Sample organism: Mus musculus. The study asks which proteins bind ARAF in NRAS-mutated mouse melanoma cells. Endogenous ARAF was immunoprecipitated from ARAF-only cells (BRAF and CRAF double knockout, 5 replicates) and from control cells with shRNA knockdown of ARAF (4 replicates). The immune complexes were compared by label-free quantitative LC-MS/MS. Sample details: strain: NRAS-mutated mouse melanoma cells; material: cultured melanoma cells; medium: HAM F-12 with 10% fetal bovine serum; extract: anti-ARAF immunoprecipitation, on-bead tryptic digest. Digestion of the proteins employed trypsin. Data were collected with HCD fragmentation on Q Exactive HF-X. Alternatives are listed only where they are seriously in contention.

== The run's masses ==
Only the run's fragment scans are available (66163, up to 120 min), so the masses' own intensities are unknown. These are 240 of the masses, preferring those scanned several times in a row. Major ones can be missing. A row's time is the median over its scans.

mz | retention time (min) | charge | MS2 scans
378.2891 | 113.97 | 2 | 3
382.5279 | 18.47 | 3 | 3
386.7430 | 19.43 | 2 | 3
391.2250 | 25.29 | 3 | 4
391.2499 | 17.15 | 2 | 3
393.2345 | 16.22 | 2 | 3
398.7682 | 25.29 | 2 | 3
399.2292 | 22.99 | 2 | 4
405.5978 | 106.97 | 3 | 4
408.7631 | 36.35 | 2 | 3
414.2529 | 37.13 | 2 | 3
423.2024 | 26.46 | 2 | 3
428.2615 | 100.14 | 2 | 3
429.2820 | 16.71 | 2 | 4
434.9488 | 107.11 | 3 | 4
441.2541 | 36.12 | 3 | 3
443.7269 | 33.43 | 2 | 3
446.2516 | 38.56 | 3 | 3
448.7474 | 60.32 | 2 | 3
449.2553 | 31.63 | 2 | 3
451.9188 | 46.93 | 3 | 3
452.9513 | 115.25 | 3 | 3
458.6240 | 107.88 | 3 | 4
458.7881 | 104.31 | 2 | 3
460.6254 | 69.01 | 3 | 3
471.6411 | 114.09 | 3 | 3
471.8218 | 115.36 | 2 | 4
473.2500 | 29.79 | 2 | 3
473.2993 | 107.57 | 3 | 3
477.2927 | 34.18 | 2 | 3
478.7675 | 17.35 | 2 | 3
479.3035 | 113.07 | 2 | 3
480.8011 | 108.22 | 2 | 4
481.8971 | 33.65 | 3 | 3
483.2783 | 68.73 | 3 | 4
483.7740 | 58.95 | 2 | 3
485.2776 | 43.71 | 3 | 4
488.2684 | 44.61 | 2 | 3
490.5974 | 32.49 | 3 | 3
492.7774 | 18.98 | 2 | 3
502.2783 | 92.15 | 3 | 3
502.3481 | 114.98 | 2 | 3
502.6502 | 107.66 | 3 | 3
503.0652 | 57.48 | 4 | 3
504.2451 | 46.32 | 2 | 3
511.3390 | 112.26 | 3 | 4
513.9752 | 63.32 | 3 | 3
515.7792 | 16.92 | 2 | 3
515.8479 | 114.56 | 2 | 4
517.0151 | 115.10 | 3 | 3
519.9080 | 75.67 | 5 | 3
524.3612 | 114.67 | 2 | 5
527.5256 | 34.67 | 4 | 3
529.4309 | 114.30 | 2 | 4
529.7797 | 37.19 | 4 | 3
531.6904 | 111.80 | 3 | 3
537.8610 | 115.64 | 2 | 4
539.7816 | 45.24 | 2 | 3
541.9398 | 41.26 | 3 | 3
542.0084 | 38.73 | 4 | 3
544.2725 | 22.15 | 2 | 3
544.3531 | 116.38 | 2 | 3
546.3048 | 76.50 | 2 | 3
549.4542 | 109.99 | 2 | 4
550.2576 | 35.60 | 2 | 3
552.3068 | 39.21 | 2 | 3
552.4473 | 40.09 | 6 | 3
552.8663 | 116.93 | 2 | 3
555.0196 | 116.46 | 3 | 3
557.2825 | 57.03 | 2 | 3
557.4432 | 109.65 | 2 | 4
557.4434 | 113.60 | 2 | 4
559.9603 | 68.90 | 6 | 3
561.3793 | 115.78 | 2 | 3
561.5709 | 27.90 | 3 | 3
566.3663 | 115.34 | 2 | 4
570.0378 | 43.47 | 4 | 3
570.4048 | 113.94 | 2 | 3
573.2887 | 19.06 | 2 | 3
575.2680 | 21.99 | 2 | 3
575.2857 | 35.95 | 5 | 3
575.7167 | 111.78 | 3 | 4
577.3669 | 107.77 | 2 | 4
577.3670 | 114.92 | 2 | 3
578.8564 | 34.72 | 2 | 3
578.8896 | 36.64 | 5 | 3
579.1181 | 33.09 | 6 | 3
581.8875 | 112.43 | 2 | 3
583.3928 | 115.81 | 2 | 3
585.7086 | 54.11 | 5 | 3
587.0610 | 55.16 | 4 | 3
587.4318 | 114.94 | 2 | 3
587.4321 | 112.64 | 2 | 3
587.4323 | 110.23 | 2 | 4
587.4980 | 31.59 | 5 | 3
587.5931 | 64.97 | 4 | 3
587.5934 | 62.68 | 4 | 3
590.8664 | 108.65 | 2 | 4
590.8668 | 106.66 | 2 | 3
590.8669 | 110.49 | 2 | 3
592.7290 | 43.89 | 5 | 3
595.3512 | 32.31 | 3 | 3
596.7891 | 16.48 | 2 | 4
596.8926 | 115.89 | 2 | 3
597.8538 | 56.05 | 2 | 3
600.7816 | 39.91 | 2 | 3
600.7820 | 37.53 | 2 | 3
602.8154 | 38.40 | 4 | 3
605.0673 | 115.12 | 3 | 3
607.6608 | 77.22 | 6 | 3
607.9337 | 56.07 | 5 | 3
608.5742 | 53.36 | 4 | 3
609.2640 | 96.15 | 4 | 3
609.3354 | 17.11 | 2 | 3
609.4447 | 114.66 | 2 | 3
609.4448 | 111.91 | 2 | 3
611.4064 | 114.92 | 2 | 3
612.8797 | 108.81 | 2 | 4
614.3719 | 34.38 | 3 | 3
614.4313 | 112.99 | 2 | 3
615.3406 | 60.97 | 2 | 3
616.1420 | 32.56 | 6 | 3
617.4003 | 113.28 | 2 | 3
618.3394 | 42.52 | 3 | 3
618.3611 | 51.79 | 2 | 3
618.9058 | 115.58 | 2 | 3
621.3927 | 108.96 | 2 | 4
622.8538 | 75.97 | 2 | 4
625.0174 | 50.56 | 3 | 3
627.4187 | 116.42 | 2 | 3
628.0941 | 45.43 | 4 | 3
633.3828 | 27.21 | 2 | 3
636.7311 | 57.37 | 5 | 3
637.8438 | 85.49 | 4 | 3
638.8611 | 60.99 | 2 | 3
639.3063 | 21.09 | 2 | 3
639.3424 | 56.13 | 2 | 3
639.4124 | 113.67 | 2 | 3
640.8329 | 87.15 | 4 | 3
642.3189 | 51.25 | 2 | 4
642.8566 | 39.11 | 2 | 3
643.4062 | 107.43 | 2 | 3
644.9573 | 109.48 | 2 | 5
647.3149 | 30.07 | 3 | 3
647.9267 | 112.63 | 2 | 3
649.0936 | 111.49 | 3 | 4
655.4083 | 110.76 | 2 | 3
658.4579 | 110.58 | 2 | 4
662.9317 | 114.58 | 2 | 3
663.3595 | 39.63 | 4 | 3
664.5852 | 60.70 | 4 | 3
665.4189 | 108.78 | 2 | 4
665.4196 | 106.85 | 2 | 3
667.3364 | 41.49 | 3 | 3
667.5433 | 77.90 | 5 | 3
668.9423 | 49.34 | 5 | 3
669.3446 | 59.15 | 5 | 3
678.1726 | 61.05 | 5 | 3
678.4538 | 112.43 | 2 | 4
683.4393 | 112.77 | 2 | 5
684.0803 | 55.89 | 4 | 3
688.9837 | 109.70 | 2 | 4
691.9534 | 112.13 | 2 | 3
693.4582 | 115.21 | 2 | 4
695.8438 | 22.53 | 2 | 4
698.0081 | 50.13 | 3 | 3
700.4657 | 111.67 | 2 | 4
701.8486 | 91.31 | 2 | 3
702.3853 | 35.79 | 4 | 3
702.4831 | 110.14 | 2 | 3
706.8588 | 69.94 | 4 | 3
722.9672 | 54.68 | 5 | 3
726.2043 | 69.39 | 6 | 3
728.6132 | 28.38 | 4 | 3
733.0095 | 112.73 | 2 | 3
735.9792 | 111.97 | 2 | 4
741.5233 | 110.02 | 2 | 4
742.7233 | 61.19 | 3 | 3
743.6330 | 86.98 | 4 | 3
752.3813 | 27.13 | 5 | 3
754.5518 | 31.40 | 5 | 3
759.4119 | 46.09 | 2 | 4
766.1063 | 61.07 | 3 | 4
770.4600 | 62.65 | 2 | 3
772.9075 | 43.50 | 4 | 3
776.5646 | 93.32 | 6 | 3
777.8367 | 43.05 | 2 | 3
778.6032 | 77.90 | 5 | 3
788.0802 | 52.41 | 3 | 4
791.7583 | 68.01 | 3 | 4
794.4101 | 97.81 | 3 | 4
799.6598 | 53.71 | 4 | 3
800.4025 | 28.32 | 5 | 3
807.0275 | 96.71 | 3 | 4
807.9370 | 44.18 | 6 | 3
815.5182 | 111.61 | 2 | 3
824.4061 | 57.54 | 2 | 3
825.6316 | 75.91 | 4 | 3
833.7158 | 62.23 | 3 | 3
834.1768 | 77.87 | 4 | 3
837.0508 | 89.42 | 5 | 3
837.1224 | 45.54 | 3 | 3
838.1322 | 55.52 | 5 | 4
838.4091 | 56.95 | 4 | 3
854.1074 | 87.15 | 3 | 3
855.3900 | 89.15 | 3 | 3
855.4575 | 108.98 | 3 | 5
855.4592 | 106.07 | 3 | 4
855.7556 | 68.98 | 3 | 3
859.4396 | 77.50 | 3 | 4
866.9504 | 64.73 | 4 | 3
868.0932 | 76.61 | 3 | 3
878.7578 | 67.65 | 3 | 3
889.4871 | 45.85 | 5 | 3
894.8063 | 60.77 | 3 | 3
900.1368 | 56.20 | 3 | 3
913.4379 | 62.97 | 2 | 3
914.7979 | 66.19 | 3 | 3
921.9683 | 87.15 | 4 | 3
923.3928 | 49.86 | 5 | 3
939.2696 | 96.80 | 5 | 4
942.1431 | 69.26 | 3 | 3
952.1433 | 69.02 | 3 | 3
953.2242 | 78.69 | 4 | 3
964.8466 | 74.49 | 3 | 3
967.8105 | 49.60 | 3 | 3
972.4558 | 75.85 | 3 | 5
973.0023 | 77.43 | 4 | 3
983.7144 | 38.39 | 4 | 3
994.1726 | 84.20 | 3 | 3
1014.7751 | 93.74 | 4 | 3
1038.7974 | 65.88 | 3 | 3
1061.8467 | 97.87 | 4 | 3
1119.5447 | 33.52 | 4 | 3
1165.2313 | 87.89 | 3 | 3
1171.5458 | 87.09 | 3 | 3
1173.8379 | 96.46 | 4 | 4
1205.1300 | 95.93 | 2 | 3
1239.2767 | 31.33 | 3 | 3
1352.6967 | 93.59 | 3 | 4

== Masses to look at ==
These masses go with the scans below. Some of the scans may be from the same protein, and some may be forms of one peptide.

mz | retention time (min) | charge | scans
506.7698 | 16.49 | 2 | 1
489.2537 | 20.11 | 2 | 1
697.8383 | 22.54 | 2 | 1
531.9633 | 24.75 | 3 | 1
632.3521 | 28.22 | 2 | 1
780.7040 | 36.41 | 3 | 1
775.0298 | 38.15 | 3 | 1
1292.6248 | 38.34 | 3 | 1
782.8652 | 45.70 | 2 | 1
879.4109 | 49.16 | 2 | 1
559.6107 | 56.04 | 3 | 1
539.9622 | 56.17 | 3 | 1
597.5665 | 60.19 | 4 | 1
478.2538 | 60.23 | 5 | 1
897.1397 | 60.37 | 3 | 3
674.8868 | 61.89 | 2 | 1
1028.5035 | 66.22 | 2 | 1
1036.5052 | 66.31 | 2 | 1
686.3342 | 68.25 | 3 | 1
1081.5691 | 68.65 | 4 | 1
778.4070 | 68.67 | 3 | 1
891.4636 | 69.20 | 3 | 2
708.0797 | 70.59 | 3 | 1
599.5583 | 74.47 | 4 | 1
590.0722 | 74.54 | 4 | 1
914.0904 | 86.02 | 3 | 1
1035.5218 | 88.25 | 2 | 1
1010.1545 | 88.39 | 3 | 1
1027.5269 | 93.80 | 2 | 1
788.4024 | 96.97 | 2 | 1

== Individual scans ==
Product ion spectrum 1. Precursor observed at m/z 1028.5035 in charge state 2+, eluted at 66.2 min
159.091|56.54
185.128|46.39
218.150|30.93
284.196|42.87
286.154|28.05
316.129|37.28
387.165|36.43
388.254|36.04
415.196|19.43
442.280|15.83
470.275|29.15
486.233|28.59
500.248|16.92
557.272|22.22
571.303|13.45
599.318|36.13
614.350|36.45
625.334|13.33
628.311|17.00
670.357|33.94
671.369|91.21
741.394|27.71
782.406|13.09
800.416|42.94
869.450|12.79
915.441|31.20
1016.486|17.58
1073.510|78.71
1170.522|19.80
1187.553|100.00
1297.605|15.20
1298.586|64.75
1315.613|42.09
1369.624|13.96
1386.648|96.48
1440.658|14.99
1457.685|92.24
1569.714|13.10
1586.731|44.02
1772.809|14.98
Assignment: LAVWEAAQNGTDEGPEGLAK
Match confidence: 0.99
Source protein: Ubiquitin-associated protein 2 (Ubap2, Q91VX2)
Matched peaks:
159.091: imm(W)
185.128: b2
218.150: y2
284.196: b3
286.154: int VW
316.129: int WE
387.165: int WEA
388.254: y4
415.196: int VWE
442.280: a4
470.275: b4
486.233: int AVWE
599.318: b5
614.350: y6
670.357: b6
671.369: y7
741.394: b7
782.406: y8-H2O
800.416: y8
869.450: b8
915.441: y9
1016.486: y10
1073.510: y11
1170.522: y12-NH3
1187.553: y12
1297.605: y13-H2O
1298.586: y13-NH3
1315.613: y13
1369.624: y14-NH3
1386.648: y14
1440.658: y15-NH3
1457.685: y15
1569.714: y16-NH3
1586.731: y16
1772.809: y17

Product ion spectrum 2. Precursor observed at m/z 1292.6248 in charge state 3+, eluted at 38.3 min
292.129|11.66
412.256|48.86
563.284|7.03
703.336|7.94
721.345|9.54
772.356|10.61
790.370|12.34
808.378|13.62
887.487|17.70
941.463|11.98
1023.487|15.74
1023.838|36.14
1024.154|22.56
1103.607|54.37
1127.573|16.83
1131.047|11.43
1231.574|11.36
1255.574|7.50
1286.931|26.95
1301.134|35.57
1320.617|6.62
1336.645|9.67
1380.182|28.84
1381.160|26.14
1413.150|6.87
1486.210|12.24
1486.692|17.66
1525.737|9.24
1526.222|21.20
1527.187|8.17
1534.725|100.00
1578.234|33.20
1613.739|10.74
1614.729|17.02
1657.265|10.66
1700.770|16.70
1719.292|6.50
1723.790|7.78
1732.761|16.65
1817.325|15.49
Assignment: IAYQSSASPPDSAPGSVANGHGGGRSQHTVDTTSSVPAPK
Match confidence: 0.90
Source protein: Ubiquitin-associated protein 2 (Ubap2, Q91VX2)
Matched peaks:
292.129: int YQ
412.256: y4
563.284: b5
703.336: b7-H2O
721.345: b7
790.370: b8-H2O
808.378: b8
887.487: y9
941.463: y19²⁺
1131.047: y23²⁺
1286.931: precursor-NH3³⁺
1301.134: y27²⁺
1336.645: y28²⁺
1380.182: y29²⁺
1486.210: y31²⁺
1486.692: b31-NH3²⁺
1525.737: y32-H2O²⁺
1526.222: y32-NH3²⁺
1534.725: y32²⁺
1578.234: y33²⁺
1613.739: y34²⁺
1657.265: y35²⁺
1700.770: y36²⁺
1723.790: b36-H2O²⁺
1732.761: b36²⁺

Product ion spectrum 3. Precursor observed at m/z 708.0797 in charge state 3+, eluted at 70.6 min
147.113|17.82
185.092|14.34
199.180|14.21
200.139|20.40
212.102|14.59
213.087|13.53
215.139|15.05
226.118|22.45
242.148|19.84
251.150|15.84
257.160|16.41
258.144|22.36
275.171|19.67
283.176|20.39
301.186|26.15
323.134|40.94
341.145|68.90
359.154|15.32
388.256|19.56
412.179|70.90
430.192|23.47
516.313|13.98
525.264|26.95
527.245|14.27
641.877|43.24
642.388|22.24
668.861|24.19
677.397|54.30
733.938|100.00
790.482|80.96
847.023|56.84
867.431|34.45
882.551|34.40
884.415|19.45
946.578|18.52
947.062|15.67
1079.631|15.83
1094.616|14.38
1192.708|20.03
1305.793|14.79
Assignment: ETQALILAPTRELAVQIQK
Match confidence: 0.99
Source protein: Eukaryotic initiation factor 4A-III (Eif4a3, Q91VC3)
Matched peaks:
147.113: y1
213.087: b2-H2O
242.148: int QI
257.160: y2-H2O
258.144: y2-NH3
275.171: y2
341.145: b3-H2O
359.154: b3
388.256: y3
412.179: b4-H2O
430.192: b4
516.313: y4
525.264: b5-H2O
641.877: y11²⁺
677.397: y12²⁺
733.938: y13²⁺
790.482: y14²⁺
847.023: y15²⁺
882.551: y16²⁺
946.578: y17²⁺

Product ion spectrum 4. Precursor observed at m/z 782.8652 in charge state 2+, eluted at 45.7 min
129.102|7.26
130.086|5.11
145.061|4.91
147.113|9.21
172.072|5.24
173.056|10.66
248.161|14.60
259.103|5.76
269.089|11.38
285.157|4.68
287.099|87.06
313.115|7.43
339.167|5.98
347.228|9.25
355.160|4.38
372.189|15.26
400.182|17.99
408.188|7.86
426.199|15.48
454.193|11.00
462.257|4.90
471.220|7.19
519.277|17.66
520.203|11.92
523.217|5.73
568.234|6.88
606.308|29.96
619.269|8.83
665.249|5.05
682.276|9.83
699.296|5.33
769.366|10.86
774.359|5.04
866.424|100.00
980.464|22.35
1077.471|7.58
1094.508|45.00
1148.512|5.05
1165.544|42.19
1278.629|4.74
Assignment: DGNLANNPYSGDVTK
Match confidence: 0.99
Source protein: Ubiquitin-associated protein 2 (Ubap2, Q91VX2)
Matched peaks:
129.102: y1-H2O
130.086: y1-NH3
145.061: a2
147.113: y1
172.072: int GN
173.056: b2
248.161: y2
259.103: a3
269.089: b3-H2O
285.157: int GNL
287.099: b3
347.228: y3
372.189: a4
400.182: b4
454.193: b5-NH3
462.257: y4
471.220: b5
519.277: y5
520.203: int PYSGD
568.234: b6-NH3
606.308: y6
619.269: int PYSGDV
682.276: b7-NH3
699.296: b7
769.366: y7
774.359: precursor-NH3²⁺
866.424: y8
980.464: y9
1077.471: y10-NH3
1094.508: y10
1148.512: y11-NH3
1165.544: y11
1278.629: y12

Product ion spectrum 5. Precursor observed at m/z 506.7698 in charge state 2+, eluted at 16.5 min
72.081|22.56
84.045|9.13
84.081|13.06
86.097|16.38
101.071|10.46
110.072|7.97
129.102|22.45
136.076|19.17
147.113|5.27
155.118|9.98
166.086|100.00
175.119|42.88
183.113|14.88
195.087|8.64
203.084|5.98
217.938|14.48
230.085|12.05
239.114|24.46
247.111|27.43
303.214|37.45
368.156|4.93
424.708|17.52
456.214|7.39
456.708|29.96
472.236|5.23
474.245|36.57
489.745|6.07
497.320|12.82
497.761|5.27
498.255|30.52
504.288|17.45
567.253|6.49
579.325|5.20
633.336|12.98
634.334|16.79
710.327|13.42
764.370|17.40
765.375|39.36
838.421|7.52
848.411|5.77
Assignment: YNRFEKR
Match confidence: 0.90
Source protein: Small ribosomal subunit protein uS17 (Rps11, P62281)
Matched peaks:
84.045: imm(E-H2O)
84.081: imm(K-NH3)
136.076: imm(Y)
175.119: y1
303.214: y2
497.761: precursor-H2O²⁺
498.255: precursor-NH3²⁺
579.325: y4
710.327: b5
838.421: b6

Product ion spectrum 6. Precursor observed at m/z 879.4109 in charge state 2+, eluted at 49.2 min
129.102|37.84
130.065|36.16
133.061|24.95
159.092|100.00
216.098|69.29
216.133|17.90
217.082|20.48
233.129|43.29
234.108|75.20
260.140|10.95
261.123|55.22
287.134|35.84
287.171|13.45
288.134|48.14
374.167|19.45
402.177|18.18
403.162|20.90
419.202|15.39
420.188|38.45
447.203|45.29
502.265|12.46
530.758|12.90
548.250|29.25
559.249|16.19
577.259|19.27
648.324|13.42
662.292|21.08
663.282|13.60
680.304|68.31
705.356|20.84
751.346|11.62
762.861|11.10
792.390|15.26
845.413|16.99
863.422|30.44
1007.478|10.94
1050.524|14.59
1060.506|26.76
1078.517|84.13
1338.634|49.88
Assignment: SQASKPTYGSAPYWTN
Match confidence: 0.99
Source protein: Ubiquitin-associated protein 2 (Ubap2, Q91VX2)
Matched peaks:
133.061: y1
159.092: imm(W)
216.098: b2
216.133: int SK
217.082: y2-NH3
233.129: int PY-CO
234.108: y2
260.140: int WT-CO
261.123: int PY
287.134: b3
287.171: int ASK
288.134: int WT
374.167: b4
402.177: y3-H2O
403.162: y3-NH3
420.188: y3
447.203: int PYW
502.265: b5
530.758: b11-H2O²⁺
548.250: int PYWT
577.259: int PTYGSA
662.292: y5-H2O
663.282: y5-NH3
680.304: y5
751.346: y6
762.861: b14²⁺
845.413: b8-H2O
863.422: b8
1007.478: b10
1050.524: a11
1060.506: b11-H2O
1078.517: b11
1338.634: b13

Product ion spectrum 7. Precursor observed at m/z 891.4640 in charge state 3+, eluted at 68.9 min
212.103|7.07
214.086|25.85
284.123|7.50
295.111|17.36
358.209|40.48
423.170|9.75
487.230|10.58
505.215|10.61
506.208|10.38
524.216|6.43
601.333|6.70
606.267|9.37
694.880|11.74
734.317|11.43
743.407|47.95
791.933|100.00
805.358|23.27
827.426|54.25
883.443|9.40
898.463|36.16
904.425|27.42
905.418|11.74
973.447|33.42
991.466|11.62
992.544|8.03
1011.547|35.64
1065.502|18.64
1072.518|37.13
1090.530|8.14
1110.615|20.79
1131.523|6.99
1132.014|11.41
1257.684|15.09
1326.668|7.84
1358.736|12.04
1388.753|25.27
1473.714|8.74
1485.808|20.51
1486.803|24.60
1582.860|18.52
Assignment: (pyro)-QQHQTQAVSVPPPGLESFSSLAKPR
Match confidence: 0.90
Source protein: Ubiquitin-associated protein 2 (Ubap2, Q91VX2)
Matched peaks:
212.103: a2
487.230: b9-H2O²⁺
505.215: b4
606.267: b5
694.880: y13²⁺
734.317: b6
743.407: y14²⁺
791.933: y15²⁺
805.358: b7
904.425: b8
973.447: b9-H2O
991.466: b9
992.544: y9
1072.518: b10-H2O
1090.530: b10
1388.753: y13
1485.808: y14
1486.803: y14+i
1582.860: y15
Likely also present: FM(ox)QTFVLAPEGSVPNK (2+), giving b2 295.111, y3 358.209, b3 423.170, b4 524.216, y6 601.333, y8 827.426, b7 883.443, y9 898.463, y10 1011.547, y11 1110.615, y12 1257.684, y13 1358.736

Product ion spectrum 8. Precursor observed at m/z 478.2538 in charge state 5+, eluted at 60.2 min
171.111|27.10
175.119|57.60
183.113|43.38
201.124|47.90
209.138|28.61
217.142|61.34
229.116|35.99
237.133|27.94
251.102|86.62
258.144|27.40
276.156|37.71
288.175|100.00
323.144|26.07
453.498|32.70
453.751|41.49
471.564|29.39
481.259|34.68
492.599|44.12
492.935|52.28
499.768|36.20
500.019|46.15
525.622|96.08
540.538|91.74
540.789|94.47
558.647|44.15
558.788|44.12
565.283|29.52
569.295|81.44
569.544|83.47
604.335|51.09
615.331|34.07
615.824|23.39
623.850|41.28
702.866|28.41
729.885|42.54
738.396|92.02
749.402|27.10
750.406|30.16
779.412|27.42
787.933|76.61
Assignment: LDYGQHVVAGTPGRVFDMIRR
Match confidence: 0.90
Source protein: Eukaryotic initiation factor 4A-III (Eif4a3, Q91VC3)
Matched peaks:
171.111: int VA
175.119: y1
201.124: a2
209.138: int HV-CO
229.116: b2
237.133: int HV
288.175: y4²⁺
323.144: int GQH
492.599: y13³⁺
492.935: y13³⁺+i
525.622: y14³⁺
558.647: y15³⁺
604.335: y16³⁺
615.331: y10-NH3²⁺
623.850: y10²⁺
729.885: y13-NH3²⁺
738.396: y13²⁺
779.412: y14-NH3²⁺
787.933: y14²⁺

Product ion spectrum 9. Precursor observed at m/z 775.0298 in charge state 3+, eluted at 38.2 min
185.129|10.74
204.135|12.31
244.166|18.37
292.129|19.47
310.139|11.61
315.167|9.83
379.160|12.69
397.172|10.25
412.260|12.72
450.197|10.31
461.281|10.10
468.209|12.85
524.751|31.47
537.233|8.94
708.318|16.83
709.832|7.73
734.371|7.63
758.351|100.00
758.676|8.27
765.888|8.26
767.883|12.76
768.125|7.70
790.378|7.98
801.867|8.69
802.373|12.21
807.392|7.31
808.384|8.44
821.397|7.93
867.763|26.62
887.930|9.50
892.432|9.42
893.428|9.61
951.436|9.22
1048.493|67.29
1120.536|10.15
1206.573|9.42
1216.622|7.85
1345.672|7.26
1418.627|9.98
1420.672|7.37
Assignment: IAYQSSASPPDSAPGSVAN(-nh3)GHGGGR
Match confidence: 0.35
Other contenders: something else 0.65
Source protein: Ubiquitin-associated protein 2 (Ubap2, Q91VX2), if the peptide is right
Matched peaks:
185.129: b2
292.129: int YQ
310.139: int PPD
315.167: int GSVA
379.160: int YQS
397.172: int SPPD
450.197: int AYQS
468.209: int PPDSA
524.751: y12²⁺
708.318: y8
709.832: y16²⁺
758.351: y17²⁺
790.378: b8-H2O
801.867: y18²⁺
802.373: y18²⁺+i
807.392: y9
808.384: b8
951.436: y11
1048.493: y12
1206.573: y14
1418.627: y16

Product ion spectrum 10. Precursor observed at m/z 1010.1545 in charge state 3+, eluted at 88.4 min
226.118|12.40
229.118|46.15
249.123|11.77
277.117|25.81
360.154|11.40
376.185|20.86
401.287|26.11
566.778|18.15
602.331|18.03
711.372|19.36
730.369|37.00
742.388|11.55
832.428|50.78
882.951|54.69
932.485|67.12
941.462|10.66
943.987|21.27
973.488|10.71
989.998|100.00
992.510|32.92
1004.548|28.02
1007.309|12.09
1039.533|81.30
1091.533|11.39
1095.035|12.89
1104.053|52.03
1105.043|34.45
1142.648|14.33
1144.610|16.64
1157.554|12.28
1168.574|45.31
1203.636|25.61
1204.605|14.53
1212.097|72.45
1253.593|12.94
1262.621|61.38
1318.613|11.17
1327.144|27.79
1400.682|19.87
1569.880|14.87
Assignment: VEFETSEEVDVTPTFDTMGLREDLLR
Match confidence: 0.99
Source protein: Eukaryotic initiation factor 4A-III (Eif4a3, Q91VC3)
Matched peaks:
229.118: b2
249.123: int TF
277.117: int EF
376.185: b3
401.287: y3
602.331: y10²⁺
832.428: y14²⁺
882.951: y15²⁺
932.485: y16²⁺
989.998: y17²⁺
1039.533: y18²⁺
1095.035: y19-H2O²⁺
1104.053: y19²⁺
1168.574: y20²⁺
1212.097: y21²⁺
1262.621: y22²⁺
1318.613: y23-NH3²⁺
1327.144: y23²⁺
1400.682: y24²⁺

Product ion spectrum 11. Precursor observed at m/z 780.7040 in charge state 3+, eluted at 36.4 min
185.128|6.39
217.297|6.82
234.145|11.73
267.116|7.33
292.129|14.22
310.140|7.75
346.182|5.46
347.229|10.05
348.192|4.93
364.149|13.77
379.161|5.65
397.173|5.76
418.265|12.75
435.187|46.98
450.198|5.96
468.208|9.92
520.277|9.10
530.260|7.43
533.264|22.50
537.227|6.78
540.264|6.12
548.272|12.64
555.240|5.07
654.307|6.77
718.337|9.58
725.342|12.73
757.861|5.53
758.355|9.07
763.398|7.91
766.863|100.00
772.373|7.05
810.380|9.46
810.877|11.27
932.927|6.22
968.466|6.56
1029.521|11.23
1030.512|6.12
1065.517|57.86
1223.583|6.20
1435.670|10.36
Assignment: IAYQSSASPPDSAPGSVANGHGGGR
Match confidence: 0.99
Source protein: Ubiquitin-associated protein 2 (Ubap2, Q91VX2)
Matched peaks:
185.128: b2
292.129: int YQ
310.140: int PPD
346.182: y4
348.192: b3
379.161: int YQS
397.173: int SPPD
450.198: int AYQS
468.208: int PPDSA
533.264: y12²⁺
540.264: y6
654.307: y7
718.337: y16²⁺
725.342: y8
757.861: y17-H2O²⁺
758.355: y17-NH3²⁺
766.863: y17²⁺
810.380: y18²⁺
810.877: y18²⁺+i
932.927: y21²⁺
968.466: y11
1065.517: y12
1223.583: y14
1435.670: y16

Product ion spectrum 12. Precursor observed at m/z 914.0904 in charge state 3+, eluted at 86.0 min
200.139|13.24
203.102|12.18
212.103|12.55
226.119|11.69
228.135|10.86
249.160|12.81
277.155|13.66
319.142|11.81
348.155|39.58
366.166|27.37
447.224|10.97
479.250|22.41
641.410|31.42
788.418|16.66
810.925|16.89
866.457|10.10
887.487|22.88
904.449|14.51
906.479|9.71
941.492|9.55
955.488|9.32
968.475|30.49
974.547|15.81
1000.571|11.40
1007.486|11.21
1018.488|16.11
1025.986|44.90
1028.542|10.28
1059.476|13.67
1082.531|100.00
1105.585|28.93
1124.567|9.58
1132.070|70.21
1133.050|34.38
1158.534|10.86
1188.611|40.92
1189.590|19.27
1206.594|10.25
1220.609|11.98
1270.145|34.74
Assignment: none found
Part of the spectrum fits: TTYLVLDEADRMLDMGFEPQIRK (3+), giving b2 203.102, b3 366.166, b4 479.250, y5 641.410, y8 974.547, y9 1105.585, y10 1220.609

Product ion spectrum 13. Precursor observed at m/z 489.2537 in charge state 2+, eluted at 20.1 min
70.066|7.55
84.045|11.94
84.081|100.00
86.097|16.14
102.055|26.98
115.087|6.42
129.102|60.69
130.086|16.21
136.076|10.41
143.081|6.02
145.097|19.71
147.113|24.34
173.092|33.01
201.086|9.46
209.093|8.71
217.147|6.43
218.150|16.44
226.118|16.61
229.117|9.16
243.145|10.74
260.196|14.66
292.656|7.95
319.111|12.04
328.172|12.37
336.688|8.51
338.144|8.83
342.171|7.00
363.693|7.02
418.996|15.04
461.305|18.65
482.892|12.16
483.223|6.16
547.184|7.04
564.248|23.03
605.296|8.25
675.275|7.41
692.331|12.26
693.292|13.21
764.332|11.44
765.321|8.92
Assignment: TALSSQAGSR
Match confidence: 0.90
Source protein: Neuron navigator 1 (Nav1, A0A589P973)
Matched peaks:
84.045: imm(Q-NH3)
86.097: imm(L/I)
145.097: a2
173.092: b2
605.296: y6
692.331: y7

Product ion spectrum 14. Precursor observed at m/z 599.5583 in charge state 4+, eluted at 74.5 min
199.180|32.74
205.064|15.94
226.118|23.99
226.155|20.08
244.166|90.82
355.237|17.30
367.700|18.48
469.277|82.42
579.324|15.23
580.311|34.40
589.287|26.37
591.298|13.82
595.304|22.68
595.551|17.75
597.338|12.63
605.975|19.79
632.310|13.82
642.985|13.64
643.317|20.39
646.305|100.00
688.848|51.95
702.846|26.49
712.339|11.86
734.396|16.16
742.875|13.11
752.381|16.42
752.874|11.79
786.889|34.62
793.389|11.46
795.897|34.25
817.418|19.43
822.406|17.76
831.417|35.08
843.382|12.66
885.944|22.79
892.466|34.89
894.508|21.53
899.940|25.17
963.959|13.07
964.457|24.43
Assignment: LLQLPNMTVENIVSAHQPQPK, carrying a calcium ion in place of two protons (+37.947 Da) at an undetermined site
Match confidence: 0.40
Other contenders: something else 0.60
Source protein: Ubiquitin-associated protein 2 (Ubap2, Q91VX2), if the peptide is right
Matched peaks:
199.180: a2
226.118: int QP
226.155: y2-H2O
244.166: y2
355.237: b3
367.700: y6²⁺
469.277: y4
580.311: y5-NH3
595.304: precursor-NH3⁴⁺
595.551: precursor-NH3⁴⁺+i
597.338: y5
643.317: y17³⁺
734.396: y6
742.875: y13²⁺
793.389: y14²⁺
892.466: y8
899.940: b16²⁺
964.457: y17²⁺

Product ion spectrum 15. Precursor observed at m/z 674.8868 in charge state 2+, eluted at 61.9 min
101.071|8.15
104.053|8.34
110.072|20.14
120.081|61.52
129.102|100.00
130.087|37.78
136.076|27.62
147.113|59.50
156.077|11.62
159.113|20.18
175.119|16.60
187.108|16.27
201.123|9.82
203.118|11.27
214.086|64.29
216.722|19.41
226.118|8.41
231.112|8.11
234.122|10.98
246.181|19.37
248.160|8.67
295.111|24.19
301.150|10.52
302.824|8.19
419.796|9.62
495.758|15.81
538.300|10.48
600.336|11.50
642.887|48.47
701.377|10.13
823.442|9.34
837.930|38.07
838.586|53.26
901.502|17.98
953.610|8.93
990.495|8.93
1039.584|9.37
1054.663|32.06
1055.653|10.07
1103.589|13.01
Assignment: FM(ox)TDPIRILVK
Match confidence: 0.99
Source protein: Eukaryotic initiation factor 4A-III (Eif4a3, Q91VC3)
Matched peaks:
104.053: imm(M)
120.081: imm(F)
129.102: y1-H2O
130.087: y1-NH3
147.113: y1
231.112: b2-CH4SO
246.181: y2
295.111: b2
419.796: y7²⁺
495.758: b8²⁺
642.887: precursor-CH4SO²⁺
838.586: y7
953.610: y8
990.495: b8
1054.663: y9
1103.589: b9

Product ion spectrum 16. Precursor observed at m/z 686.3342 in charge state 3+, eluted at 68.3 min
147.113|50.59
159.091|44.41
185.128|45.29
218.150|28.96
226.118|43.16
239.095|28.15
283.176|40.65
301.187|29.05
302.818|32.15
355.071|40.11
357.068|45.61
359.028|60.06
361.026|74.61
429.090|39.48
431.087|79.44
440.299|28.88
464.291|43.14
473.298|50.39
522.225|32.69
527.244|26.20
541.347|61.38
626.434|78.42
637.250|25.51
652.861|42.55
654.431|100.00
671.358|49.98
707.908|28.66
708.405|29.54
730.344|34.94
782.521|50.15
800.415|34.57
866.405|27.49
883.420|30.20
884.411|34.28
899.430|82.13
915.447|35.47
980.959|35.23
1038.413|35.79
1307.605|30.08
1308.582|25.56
Relative to scan 1, this peptide measures about 0.99 Da heavier. Recurring here: scan 1's b2, y2, y8 and y9.
Assignment: LAVWEAAQN(deam)GTDEGPEGLAK
Match confidence: 0.60
Other contenders: LAVWEAAQ(deam)NGTDEGPEGLAK 0.05; something else 0.35
Source protein: Ubiquitin-associated protein 2 (Ubap2, Q91VX2), if the peptide is right
Matched peaks, taking the likeliest candidate:
147.113: y1
159.091: imm(W)
185.128: b2
218.150: y2
800.415: y8
915.447: y9

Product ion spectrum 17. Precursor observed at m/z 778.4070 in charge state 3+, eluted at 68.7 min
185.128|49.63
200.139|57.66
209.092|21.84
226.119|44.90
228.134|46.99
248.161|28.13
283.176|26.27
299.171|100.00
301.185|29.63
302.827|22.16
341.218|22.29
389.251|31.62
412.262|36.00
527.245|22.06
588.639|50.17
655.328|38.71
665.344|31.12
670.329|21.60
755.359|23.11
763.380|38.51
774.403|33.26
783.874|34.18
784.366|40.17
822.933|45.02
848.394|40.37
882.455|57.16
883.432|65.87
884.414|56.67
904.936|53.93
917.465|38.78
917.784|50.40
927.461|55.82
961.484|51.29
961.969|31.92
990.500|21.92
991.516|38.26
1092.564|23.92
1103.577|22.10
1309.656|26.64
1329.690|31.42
Assignment: AINILLEGNSDTTSWETVGGKK
Match confidence: 0.90
Source protein: Ubiquitin-associated protein 2 (Ubap2, Q91VX2)
Matched peaks:
185.128: b2
299.171: b3
341.218: int INI
389.251: y4
412.262: b4
755.359: y14²⁺
783.874: y15²⁺
848.394: y16²⁺
904.936: y17²⁺
961.484: y18²⁺
991.516: y9
1092.564: y10

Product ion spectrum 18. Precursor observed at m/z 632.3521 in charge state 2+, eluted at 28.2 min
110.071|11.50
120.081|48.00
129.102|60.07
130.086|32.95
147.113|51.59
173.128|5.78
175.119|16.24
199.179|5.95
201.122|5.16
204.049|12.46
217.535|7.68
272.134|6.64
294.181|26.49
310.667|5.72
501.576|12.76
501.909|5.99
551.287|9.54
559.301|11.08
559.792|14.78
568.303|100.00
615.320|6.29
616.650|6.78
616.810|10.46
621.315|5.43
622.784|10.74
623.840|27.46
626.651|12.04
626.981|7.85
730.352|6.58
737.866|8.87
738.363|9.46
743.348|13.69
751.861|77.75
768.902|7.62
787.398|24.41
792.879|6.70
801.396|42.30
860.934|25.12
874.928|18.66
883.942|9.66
Assignment: RDYLHYIRK
Match confidence: 0.85
Other contenders: something else 0.15
Source protein: Small ribosomal subunit protein uS17 (Rps11, P62281)
Matched peaks:
110.071: imm(H)
129.102: y1-H2O
130.086: y1-NH3
147.113: y1
272.134: b2
559.301: b8²⁺
623.840: precursor-NH3²⁺

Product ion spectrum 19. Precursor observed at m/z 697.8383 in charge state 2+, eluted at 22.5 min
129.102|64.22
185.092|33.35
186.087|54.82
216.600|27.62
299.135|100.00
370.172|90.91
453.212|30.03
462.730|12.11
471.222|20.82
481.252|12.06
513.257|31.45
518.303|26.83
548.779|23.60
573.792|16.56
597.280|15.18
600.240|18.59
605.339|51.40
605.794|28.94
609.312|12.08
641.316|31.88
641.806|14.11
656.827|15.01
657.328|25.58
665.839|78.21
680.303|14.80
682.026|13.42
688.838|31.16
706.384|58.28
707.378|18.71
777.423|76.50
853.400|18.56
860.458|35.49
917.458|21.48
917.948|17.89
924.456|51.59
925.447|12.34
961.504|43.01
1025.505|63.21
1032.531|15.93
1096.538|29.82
Assignment: (ac)-AANATM(ox)ATSGSARK
Match confidence: 0.99
Source protein: Eukaryotic initiation factor 4A-III (Eif4a3, Q91VC3)
Matched peaks:
129.102: y1-H2O
185.092: b2
186.087: int AN
299.135: b3
370.172: b4
453.212: b5-H2O
462.730: y9²⁺
471.222: b5
513.257: y10²⁺
518.303: y5
548.779: y11²⁺
573.792: y12-CH4SO²⁺
597.280: y12-NH3²⁺
600.240: b6-H2O
605.339: y6
605.794: y12²⁺
609.312: y13-CH4SO²⁺
641.316: y13²⁺
665.839: precursor-CH4SO²⁺
688.838: precursor-H2O²⁺
706.384: y7
777.423: y8
860.458: y9-CH4SO
924.456: y9
961.504: y10-CH4SO
1025.505: y10
1096.538: y11

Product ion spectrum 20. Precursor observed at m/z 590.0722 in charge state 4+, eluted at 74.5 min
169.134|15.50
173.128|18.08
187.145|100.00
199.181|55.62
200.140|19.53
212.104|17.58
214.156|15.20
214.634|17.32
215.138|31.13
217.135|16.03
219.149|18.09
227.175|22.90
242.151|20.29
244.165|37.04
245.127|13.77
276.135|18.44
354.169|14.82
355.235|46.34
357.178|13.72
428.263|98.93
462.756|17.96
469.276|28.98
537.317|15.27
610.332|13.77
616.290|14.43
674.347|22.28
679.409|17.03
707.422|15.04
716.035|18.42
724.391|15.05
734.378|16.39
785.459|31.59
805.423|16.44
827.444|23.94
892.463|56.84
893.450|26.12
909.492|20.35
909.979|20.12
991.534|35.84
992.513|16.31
Assignment: LLQLPNMTVENIVSAHQPQPK
Match confidence: 0.90
Source protein: Ubiquitin-associated protein 2 (Ubap2, Q91VX2)
Matched peaks:
199.181: a2
227.175: b2
244.165: y2
355.235: b3
357.178: int ENI
469.276: y4
674.347: y12²⁺
679.409: b6
805.423: y7
892.463: y8
991.534: y9

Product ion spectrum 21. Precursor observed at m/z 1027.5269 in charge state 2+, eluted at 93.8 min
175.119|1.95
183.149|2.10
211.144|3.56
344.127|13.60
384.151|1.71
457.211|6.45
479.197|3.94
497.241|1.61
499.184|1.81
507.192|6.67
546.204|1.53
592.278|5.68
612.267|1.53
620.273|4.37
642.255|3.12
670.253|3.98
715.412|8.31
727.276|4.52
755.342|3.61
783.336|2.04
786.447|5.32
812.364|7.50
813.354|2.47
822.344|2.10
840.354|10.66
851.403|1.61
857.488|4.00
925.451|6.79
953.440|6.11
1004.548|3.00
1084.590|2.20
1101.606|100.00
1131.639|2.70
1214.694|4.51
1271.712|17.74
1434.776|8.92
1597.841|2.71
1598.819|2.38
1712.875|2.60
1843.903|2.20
Assignment: LPMDYYGIPFAAPTALASR
Match confidence: 0.99
Source protein: Ubiquitin-associated protein 2 (Ubap2, Q91VX2)
Matched peaks:
175.119: y1
183.149: a2
211.144: b2
344.127: int PMD
457.211: b4
497.241: int YYGI
499.184: int DYYG
507.192: int PMDY
592.278: a5
620.273: b5
670.253: int PMDYY
715.412: y7
727.276: int PMDYYG
755.342: a6
783.336: b6
786.447: y8
812.364: a7
822.344: b7-H2O
840.354: b7
857.488: y9
925.451: a8
953.440: b8
1004.548: y10
1084.590: y11-NH3
1101.606: y11
1214.694: y12
1271.712: y13
1434.776: y14
1597.841: y15
1712.875: y16
1843.903: y17

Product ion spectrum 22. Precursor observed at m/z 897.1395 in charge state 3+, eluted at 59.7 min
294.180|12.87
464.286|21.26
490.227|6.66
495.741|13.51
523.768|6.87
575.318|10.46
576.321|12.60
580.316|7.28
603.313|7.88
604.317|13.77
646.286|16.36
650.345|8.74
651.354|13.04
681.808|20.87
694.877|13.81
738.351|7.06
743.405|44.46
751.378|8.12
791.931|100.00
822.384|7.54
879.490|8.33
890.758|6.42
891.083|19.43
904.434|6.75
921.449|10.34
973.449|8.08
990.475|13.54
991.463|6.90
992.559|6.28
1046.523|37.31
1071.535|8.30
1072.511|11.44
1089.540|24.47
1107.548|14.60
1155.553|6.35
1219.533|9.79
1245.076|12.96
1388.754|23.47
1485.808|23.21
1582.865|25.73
Compared with scan 7, the neutral mass is about 17.03 Da heavier. The peaks in common include scan 7's y9, y13, y13²⁺, y14, y14²⁺, y15 and y15²⁺. Moved by the same mass: scan 7's b7 to 822.384, b8 to 921.449, b10 to 1107.548.
Assignment: QQHQTQAVSVPPPGLESFSSLAKPR
Match confidence: 0.90
Source protein: Ubiquitin-associated protein 2 (Ubap2, Q91VX2)
Matched peaks:
294.180: int VPP
495.741: b9-H2O²⁺
694.877: y13²⁺
743.405: y14²⁺
791.931: y15²⁺
822.384: b7
904.434: b8-NH3
921.449: b8
990.475: b9-H2O
991.463: b9-NH3
992.559: y9
1089.540: b10-H2O
1107.548: b10
1388.754: y13
1485.808: y14
1582.865: y15

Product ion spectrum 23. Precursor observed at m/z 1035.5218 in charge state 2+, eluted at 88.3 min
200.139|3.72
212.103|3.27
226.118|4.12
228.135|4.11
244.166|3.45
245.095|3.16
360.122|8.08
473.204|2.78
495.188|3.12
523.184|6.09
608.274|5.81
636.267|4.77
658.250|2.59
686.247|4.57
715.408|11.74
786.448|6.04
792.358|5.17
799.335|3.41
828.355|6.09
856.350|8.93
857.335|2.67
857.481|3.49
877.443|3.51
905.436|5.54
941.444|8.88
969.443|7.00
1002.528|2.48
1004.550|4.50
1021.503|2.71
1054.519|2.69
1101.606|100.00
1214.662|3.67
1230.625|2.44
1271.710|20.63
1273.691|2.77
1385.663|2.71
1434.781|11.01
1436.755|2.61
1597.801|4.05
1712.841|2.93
Compared with scan 21, the neutral mass is about 15.99 Da heavier. Recurring here: that scan's y7, y8, y9, y10, y11, y13, y14 and y16. Shifted by that mass: that scan's b4 to 473.204, b5 to 636.267, b6 to 799.335, b7 to 856.350, b8 to 969.443.
Assignment: LPM(ox)DYYGIPFAAPTALASR
Match confidence: 0.99
Source protein: Ubiquitin-associated protein 2 (Ubap2, Q91VX2)
Matched peaks:
245.095: int PM(ox)
360.122: int PM(ox)D
473.204: b4
523.184: int PM(ox)DY
608.274: a5
636.267: b5
686.247: int PM(ox)DYY
715.408: y7
786.448: y8
792.358: b7-CH4SO
799.335: b6
828.355: a7
856.350: b7
857.481: y9
905.436: b8-CH4SO
941.444: a8
969.443: b8
1004.550: y10
1101.606: y11
1271.710: y13
1434.781: y14
1712.841: y16

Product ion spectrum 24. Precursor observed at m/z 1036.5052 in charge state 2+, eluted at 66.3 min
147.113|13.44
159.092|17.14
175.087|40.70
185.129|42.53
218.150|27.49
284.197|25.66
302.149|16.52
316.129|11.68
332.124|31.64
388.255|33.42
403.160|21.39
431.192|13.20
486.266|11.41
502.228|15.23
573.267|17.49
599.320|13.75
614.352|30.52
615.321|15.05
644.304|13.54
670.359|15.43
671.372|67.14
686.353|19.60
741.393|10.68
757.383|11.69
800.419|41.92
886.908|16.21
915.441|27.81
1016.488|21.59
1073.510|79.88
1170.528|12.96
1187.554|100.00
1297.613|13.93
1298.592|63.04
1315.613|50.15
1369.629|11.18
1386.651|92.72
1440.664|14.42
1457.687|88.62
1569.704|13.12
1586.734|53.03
Against scan 1, the neutral mass is about 16.00 Da heavier. Recurring here: that scan's y9, y10, y11, y12, y13, y14, y15 and y16. Moved by the same mass: scan 1's b4 to 486.266, b6 to 686.353, b7 to 757.383.
Assignment: LAVW(ox)EAAQNGTDEGPEGLAK
Match confidence: 0.75
Other contenders: something else 0.25
Source protein: Ubiquitin-associated protein 2 (Ubap2, Q91VX2), if the peptide is right
Matched peaks:
147.113: y1
159.092: imm(W)
185.129: b2
218.150: y2
284.197: b3
302.149: int VW(ox)
332.124: int W(ox)E
388.255: y4
403.160: int W(ox)EA
431.192: int VW(ox)E
486.266: b4
502.228: int AVW(ox)E
614.352: y6
671.372: y7
686.353: b6
757.383: b7
800.419: y8
915.441: y9
1016.488: y10
1073.510: y11
1170.528: y12-NH3
1187.554: y12
1297.613: y13-H2O
1298.592: y13-NH3
1315.613: y13
1369.629: y14-NH3
1386.651: y14
1457.687: y15
1569.704: y16-NH3
1586.734: y16

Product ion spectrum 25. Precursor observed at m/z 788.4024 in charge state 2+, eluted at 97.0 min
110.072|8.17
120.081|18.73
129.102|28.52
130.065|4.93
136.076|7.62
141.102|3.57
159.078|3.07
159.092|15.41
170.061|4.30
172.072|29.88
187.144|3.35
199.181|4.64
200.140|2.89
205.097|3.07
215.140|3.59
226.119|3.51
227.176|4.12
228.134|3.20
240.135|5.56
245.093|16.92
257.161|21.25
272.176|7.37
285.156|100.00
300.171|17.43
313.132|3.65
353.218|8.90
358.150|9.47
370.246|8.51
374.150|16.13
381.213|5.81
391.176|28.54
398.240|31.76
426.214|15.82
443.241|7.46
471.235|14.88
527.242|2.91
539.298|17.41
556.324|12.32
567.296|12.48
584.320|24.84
Assignment: unassigned

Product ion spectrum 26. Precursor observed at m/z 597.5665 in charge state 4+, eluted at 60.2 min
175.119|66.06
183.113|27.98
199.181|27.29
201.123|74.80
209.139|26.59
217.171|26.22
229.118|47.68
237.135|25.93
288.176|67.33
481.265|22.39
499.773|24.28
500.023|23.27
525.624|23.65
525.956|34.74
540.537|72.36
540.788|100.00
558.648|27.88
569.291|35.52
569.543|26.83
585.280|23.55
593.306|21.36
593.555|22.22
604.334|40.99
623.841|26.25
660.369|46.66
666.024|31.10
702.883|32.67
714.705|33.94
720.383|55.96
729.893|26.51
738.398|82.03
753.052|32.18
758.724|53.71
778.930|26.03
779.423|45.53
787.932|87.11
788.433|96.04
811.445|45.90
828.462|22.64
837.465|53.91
The same neutral mass as scan 8, in a different charge state and at about the same time. The peaks in common include scan 8's y1, y4²⁺, y10²⁺, y13²⁺, y14²⁺, y14³⁺, y15³⁺ and y16³⁺.
Assignment: LDYGQHVVAGTPGRVFDMIRR
Match confidence: 0.99
Source protein: Eukaryotic initiation factor 4A-III (Eif4a3, Q91VC3)
Matched peaks:
175.119: y1
201.123: a2
209.139: int HV-CO
229.118: b2
237.135: int HV
288.176: y4²⁺
499.773: y18⁴⁺
500.023: y18⁴⁺+i
525.624: y14³⁺
525.956: y14³⁺+i
540.537: y19⁴⁺
540.788: y19⁴⁺+i
558.648: y15³⁺
569.291: y20⁴⁺
569.543: y20⁴⁺+i
593.306: precursor-NH3⁴⁺
593.555: precursor-NH3⁴⁺+i
604.334: y16³⁺
623.841: y10²⁺
666.024: y18³⁺
702.883: y12²⁺
720.383: y19³⁺
738.398: y13²⁺
758.724: y20³⁺
778.930: y14-H2O²⁺
779.423: y14-NH3²⁺
787.932: y14²⁺
788.433: y14²⁺+i
828.462: y15-H2O²⁺
837.465: y15²⁺

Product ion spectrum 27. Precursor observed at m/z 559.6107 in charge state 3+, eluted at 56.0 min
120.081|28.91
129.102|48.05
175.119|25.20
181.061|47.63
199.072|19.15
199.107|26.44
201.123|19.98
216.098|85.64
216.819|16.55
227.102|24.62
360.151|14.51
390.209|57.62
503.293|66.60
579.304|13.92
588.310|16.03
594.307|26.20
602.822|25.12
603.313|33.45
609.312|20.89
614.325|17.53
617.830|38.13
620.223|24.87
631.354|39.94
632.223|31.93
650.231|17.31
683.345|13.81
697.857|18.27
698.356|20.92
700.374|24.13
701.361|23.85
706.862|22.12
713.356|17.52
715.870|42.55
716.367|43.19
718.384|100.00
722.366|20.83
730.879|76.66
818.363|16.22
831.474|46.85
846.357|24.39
Assignment: SQPEPSPVLSQLSQR with an aluminium ion in place of three protons (+23.958 Da); the site is not settled
Match confidence: 0.90
Source protein: Ubiquitin-associated protein 2 (Ubap2, Q91VX2)
Matched peaks:
175.119: y1
199.072: b2-NH3
201.123: int LS
216.098: b2
390.209: y3
503.293: y4
614.325: y5-NH3
631.354: y5
632.223: b6-H2O
650.231: b6
700.374: y6-H2O
701.361: y6-NH3
718.384: y6
722.366: y13-H2O²⁺
818.363: a8
831.474: y7
846.357: b8

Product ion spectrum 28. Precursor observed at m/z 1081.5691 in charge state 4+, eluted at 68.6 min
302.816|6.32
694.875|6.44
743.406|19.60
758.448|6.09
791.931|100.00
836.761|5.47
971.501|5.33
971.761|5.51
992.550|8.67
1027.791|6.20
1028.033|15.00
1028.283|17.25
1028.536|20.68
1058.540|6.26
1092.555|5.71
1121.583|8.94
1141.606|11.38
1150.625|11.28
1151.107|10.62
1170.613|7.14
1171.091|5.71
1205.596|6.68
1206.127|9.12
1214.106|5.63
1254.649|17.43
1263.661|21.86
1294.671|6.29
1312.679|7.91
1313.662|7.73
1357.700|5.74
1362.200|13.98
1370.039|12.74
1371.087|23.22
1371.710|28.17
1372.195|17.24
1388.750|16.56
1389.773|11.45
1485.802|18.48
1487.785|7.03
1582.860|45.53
Compared with scan 22, this peptide measures about 1633.85 Da heavier. Shared peaks include scan 22's y9, y13, y13²⁺, y14, y14²⁺, y15 and y15²⁺.
Assignment: SQPEPSPVLSQLSQRQQHQTQAVSVPPPGLESFSSLAKPR
Match confidence: 0.60
Other contenders: something else 0.40
Source protein: Ubiquitin-associated protein 2 (Ubap2, Q91VX2), if the peptide is right
Matched peaks:
694.875: y13²⁺
743.406: y14²⁺
758.448: y7
791.931: y15²⁺
992.550: y9
1027.791: y38⁴⁺
1028.033: y38⁴⁺+i
1028.283: y38⁴⁺+2i
1028.536: y38⁴⁺+3i
1121.583: y10
1263.661: b12
1294.671: y36³⁺
1312.679: b24-H2O²⁺
1362.200: b25-H2O²⁺
1370.039: y38³⁺
1371.710: y13-NH3
1388.750: y13
1485.802: y14
1582.860: y15

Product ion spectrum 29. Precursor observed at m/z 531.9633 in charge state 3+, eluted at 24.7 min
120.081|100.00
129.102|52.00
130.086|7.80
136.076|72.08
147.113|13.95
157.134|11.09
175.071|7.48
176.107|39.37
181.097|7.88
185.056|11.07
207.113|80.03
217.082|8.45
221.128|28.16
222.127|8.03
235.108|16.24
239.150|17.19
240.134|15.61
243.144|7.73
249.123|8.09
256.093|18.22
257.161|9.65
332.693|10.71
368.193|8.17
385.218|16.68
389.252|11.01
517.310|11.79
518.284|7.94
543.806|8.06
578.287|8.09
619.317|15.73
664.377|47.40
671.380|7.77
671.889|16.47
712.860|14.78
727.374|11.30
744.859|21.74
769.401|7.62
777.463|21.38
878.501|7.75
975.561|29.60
Assignment: AYQKQPTIFQNKK
Match confidence: 0.99
Source protein: Small ribosomal subunit protein uS17 (Rps11, P62281)
Matched peaks:
120.081: imm(F)
129.102: y1-H2O
130.086: y1-NH3
136.076: imm(Y)
147.113: y1
207.113: a2
235.108: b2
243.144: int NK
257.161: int QK
332.693: y5²⁺
385.218: int QKQ
389.252: y3
517.310: y4
543.806: y9-NH3²⁺
619.317: b5
664.377: y5
671.380: y11-H2O²⁺
777.463: y6
878.501: y7
975.561: y8

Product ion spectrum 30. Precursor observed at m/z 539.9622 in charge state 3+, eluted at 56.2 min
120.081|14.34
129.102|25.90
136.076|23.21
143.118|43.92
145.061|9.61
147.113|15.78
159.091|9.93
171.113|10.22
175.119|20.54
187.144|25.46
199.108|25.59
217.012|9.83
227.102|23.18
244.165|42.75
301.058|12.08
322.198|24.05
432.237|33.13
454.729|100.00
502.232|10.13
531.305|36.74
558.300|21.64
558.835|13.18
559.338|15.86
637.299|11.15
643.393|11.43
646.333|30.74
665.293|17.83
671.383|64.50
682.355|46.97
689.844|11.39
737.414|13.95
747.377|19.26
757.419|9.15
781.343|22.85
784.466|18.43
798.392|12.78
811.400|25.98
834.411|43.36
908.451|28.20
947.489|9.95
Assignment: SGASRVLISTDVWAR
Match confidence: 0.99
Source protein: Eukaryotic initiation factor 4A-III (Eif4a3, Q91VC3)
Matched peaks:
145.061: b2
159.091: imm(W)
175.119: y1
432.237: y3
502.232: int TDVW
531.305: y4
558.300: b6
643.393: a7
646.333: y5
671.383: b7
737.414: y13²⁺
747.377: y6
757.419: y14-NH3²⁺
784.466: b8
834.411: y7
947.489: y8

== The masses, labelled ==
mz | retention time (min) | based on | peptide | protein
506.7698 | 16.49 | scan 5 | YNRFEKR | Rps11
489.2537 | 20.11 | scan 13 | TALSSQAGSR | Nav1
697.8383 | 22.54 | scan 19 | (ac)-AANATM(ox)ATSGSARK | Eif4a3
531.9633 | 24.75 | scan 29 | AYQKQPTIFQNKK | Rps11
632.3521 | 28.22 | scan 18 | RDYLHYIRK | Rps11
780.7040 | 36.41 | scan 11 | IAYQSSASPPDSAPGSVANGHGGGR | Ubap2
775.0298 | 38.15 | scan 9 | IAYQSSASPPDSAPGSVAN(-nh3)GHGGGR (only a guess) | Ubap2, if the peptide is right
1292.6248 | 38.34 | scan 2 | IAYQSSASPPDSAPGSVANGHGGGRSQHTVDTTSSVPAPK | Ubap2
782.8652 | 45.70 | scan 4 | DGNLANNPYSGDVTK | Ubap2
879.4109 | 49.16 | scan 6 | SQASKPTYGSAPYWTN | Ubap2
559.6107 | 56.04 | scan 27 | SQPEPSPVLSQLSQR plus an aluminium ion in place of three protons (+23.958 Da), site not determined | Ubap2
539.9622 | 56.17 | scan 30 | SGASRVLISTDVWAR | Eif4a3
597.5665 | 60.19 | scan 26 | LDYGQHVVAGTPGRVFDMIRR | Eif4a3
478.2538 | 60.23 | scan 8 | LDYGQHVVAGTPGRVFDMIRR | Eif4a3
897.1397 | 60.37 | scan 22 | QQHQTQAVSVPPPGLESFSSLAKPR | Ubap2
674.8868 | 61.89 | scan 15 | FM(ox)TDPIRILVK | Eif4a3
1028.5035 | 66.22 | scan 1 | LAVWEAAQNGTDEGPEGLAK | Ubap2
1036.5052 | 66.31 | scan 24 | LAVW(ox)EAAQNGTDEGPEGLAK (uncertain) | Ubap2, if the peptide is right
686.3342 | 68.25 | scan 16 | LAVWEAAQN(deam)GTDEGPEGLAK (uncertain) | Ubap2, if the peptide is right
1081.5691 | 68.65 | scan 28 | SQPEPSPVLSQLSQRQQHQTQAVSVPPPGLESFSSLAKPR (uncertain) | Ubap2, if the peptide is right
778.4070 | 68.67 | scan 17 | AINILLEGNSDTTSWETVGGKK | Ubap2
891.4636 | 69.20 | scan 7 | (pyro)-QQHQTQAVSVPPPGLESFSSLAKPR | Ubap2
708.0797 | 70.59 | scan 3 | ETQALILAPTRELAVQIQK | Eif4a3
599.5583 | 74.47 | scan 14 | LLQLPNMTVENIVSAHQPQPK with a calcium ion in place of two protons (+37.947 Da) (unlocalised) (only a guess) | Ubap2, if the peptide is right
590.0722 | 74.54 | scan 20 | LLQLPNMTVENIVSAHQPQPK | Ubap2
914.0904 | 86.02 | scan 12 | unknown | -
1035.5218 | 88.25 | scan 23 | LPM(ox)DYYGIPFAAPTALASR | Ubap2
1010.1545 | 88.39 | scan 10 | VEFETSEEVDVTPTFDTMGLREDLLR | Eif4a3
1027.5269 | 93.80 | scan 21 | LPMDYYGIPFAAPTALASR | Ubap2
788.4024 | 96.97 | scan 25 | unknown | -

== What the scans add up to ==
- Scans 1, 2, 4, 6, 7, 11, 17, 20, 21, 22, 23 and 27: 10 peptides of Ubiquitin-associated protein 2 (Ubap2, Q91VX2). These scans cover residues 85-106, 212-231, 428-467, 481-501, 627-666, 849-882 and 1117-1132 of its 1132 residues. Scans 9, 14, 16, 24 and 28 may belong here too.
- Scans 3, 8, 10, 15, 19, 26 and 30: 6 peptides of Eukaryotic initiation factor 4A-III (Eif4a3, Q91VC3). These scans cover residues 2-15, 26-51, 106-124, 153-173, 232-242 and 325-339 of its 411 residues.
- Scans 5, 18 and 29: 3 peptides of Small ribosomal subunit protein uS17 (Rps11, P62281). These scans cover residues 9-21 and 90-105 of its 158 residues.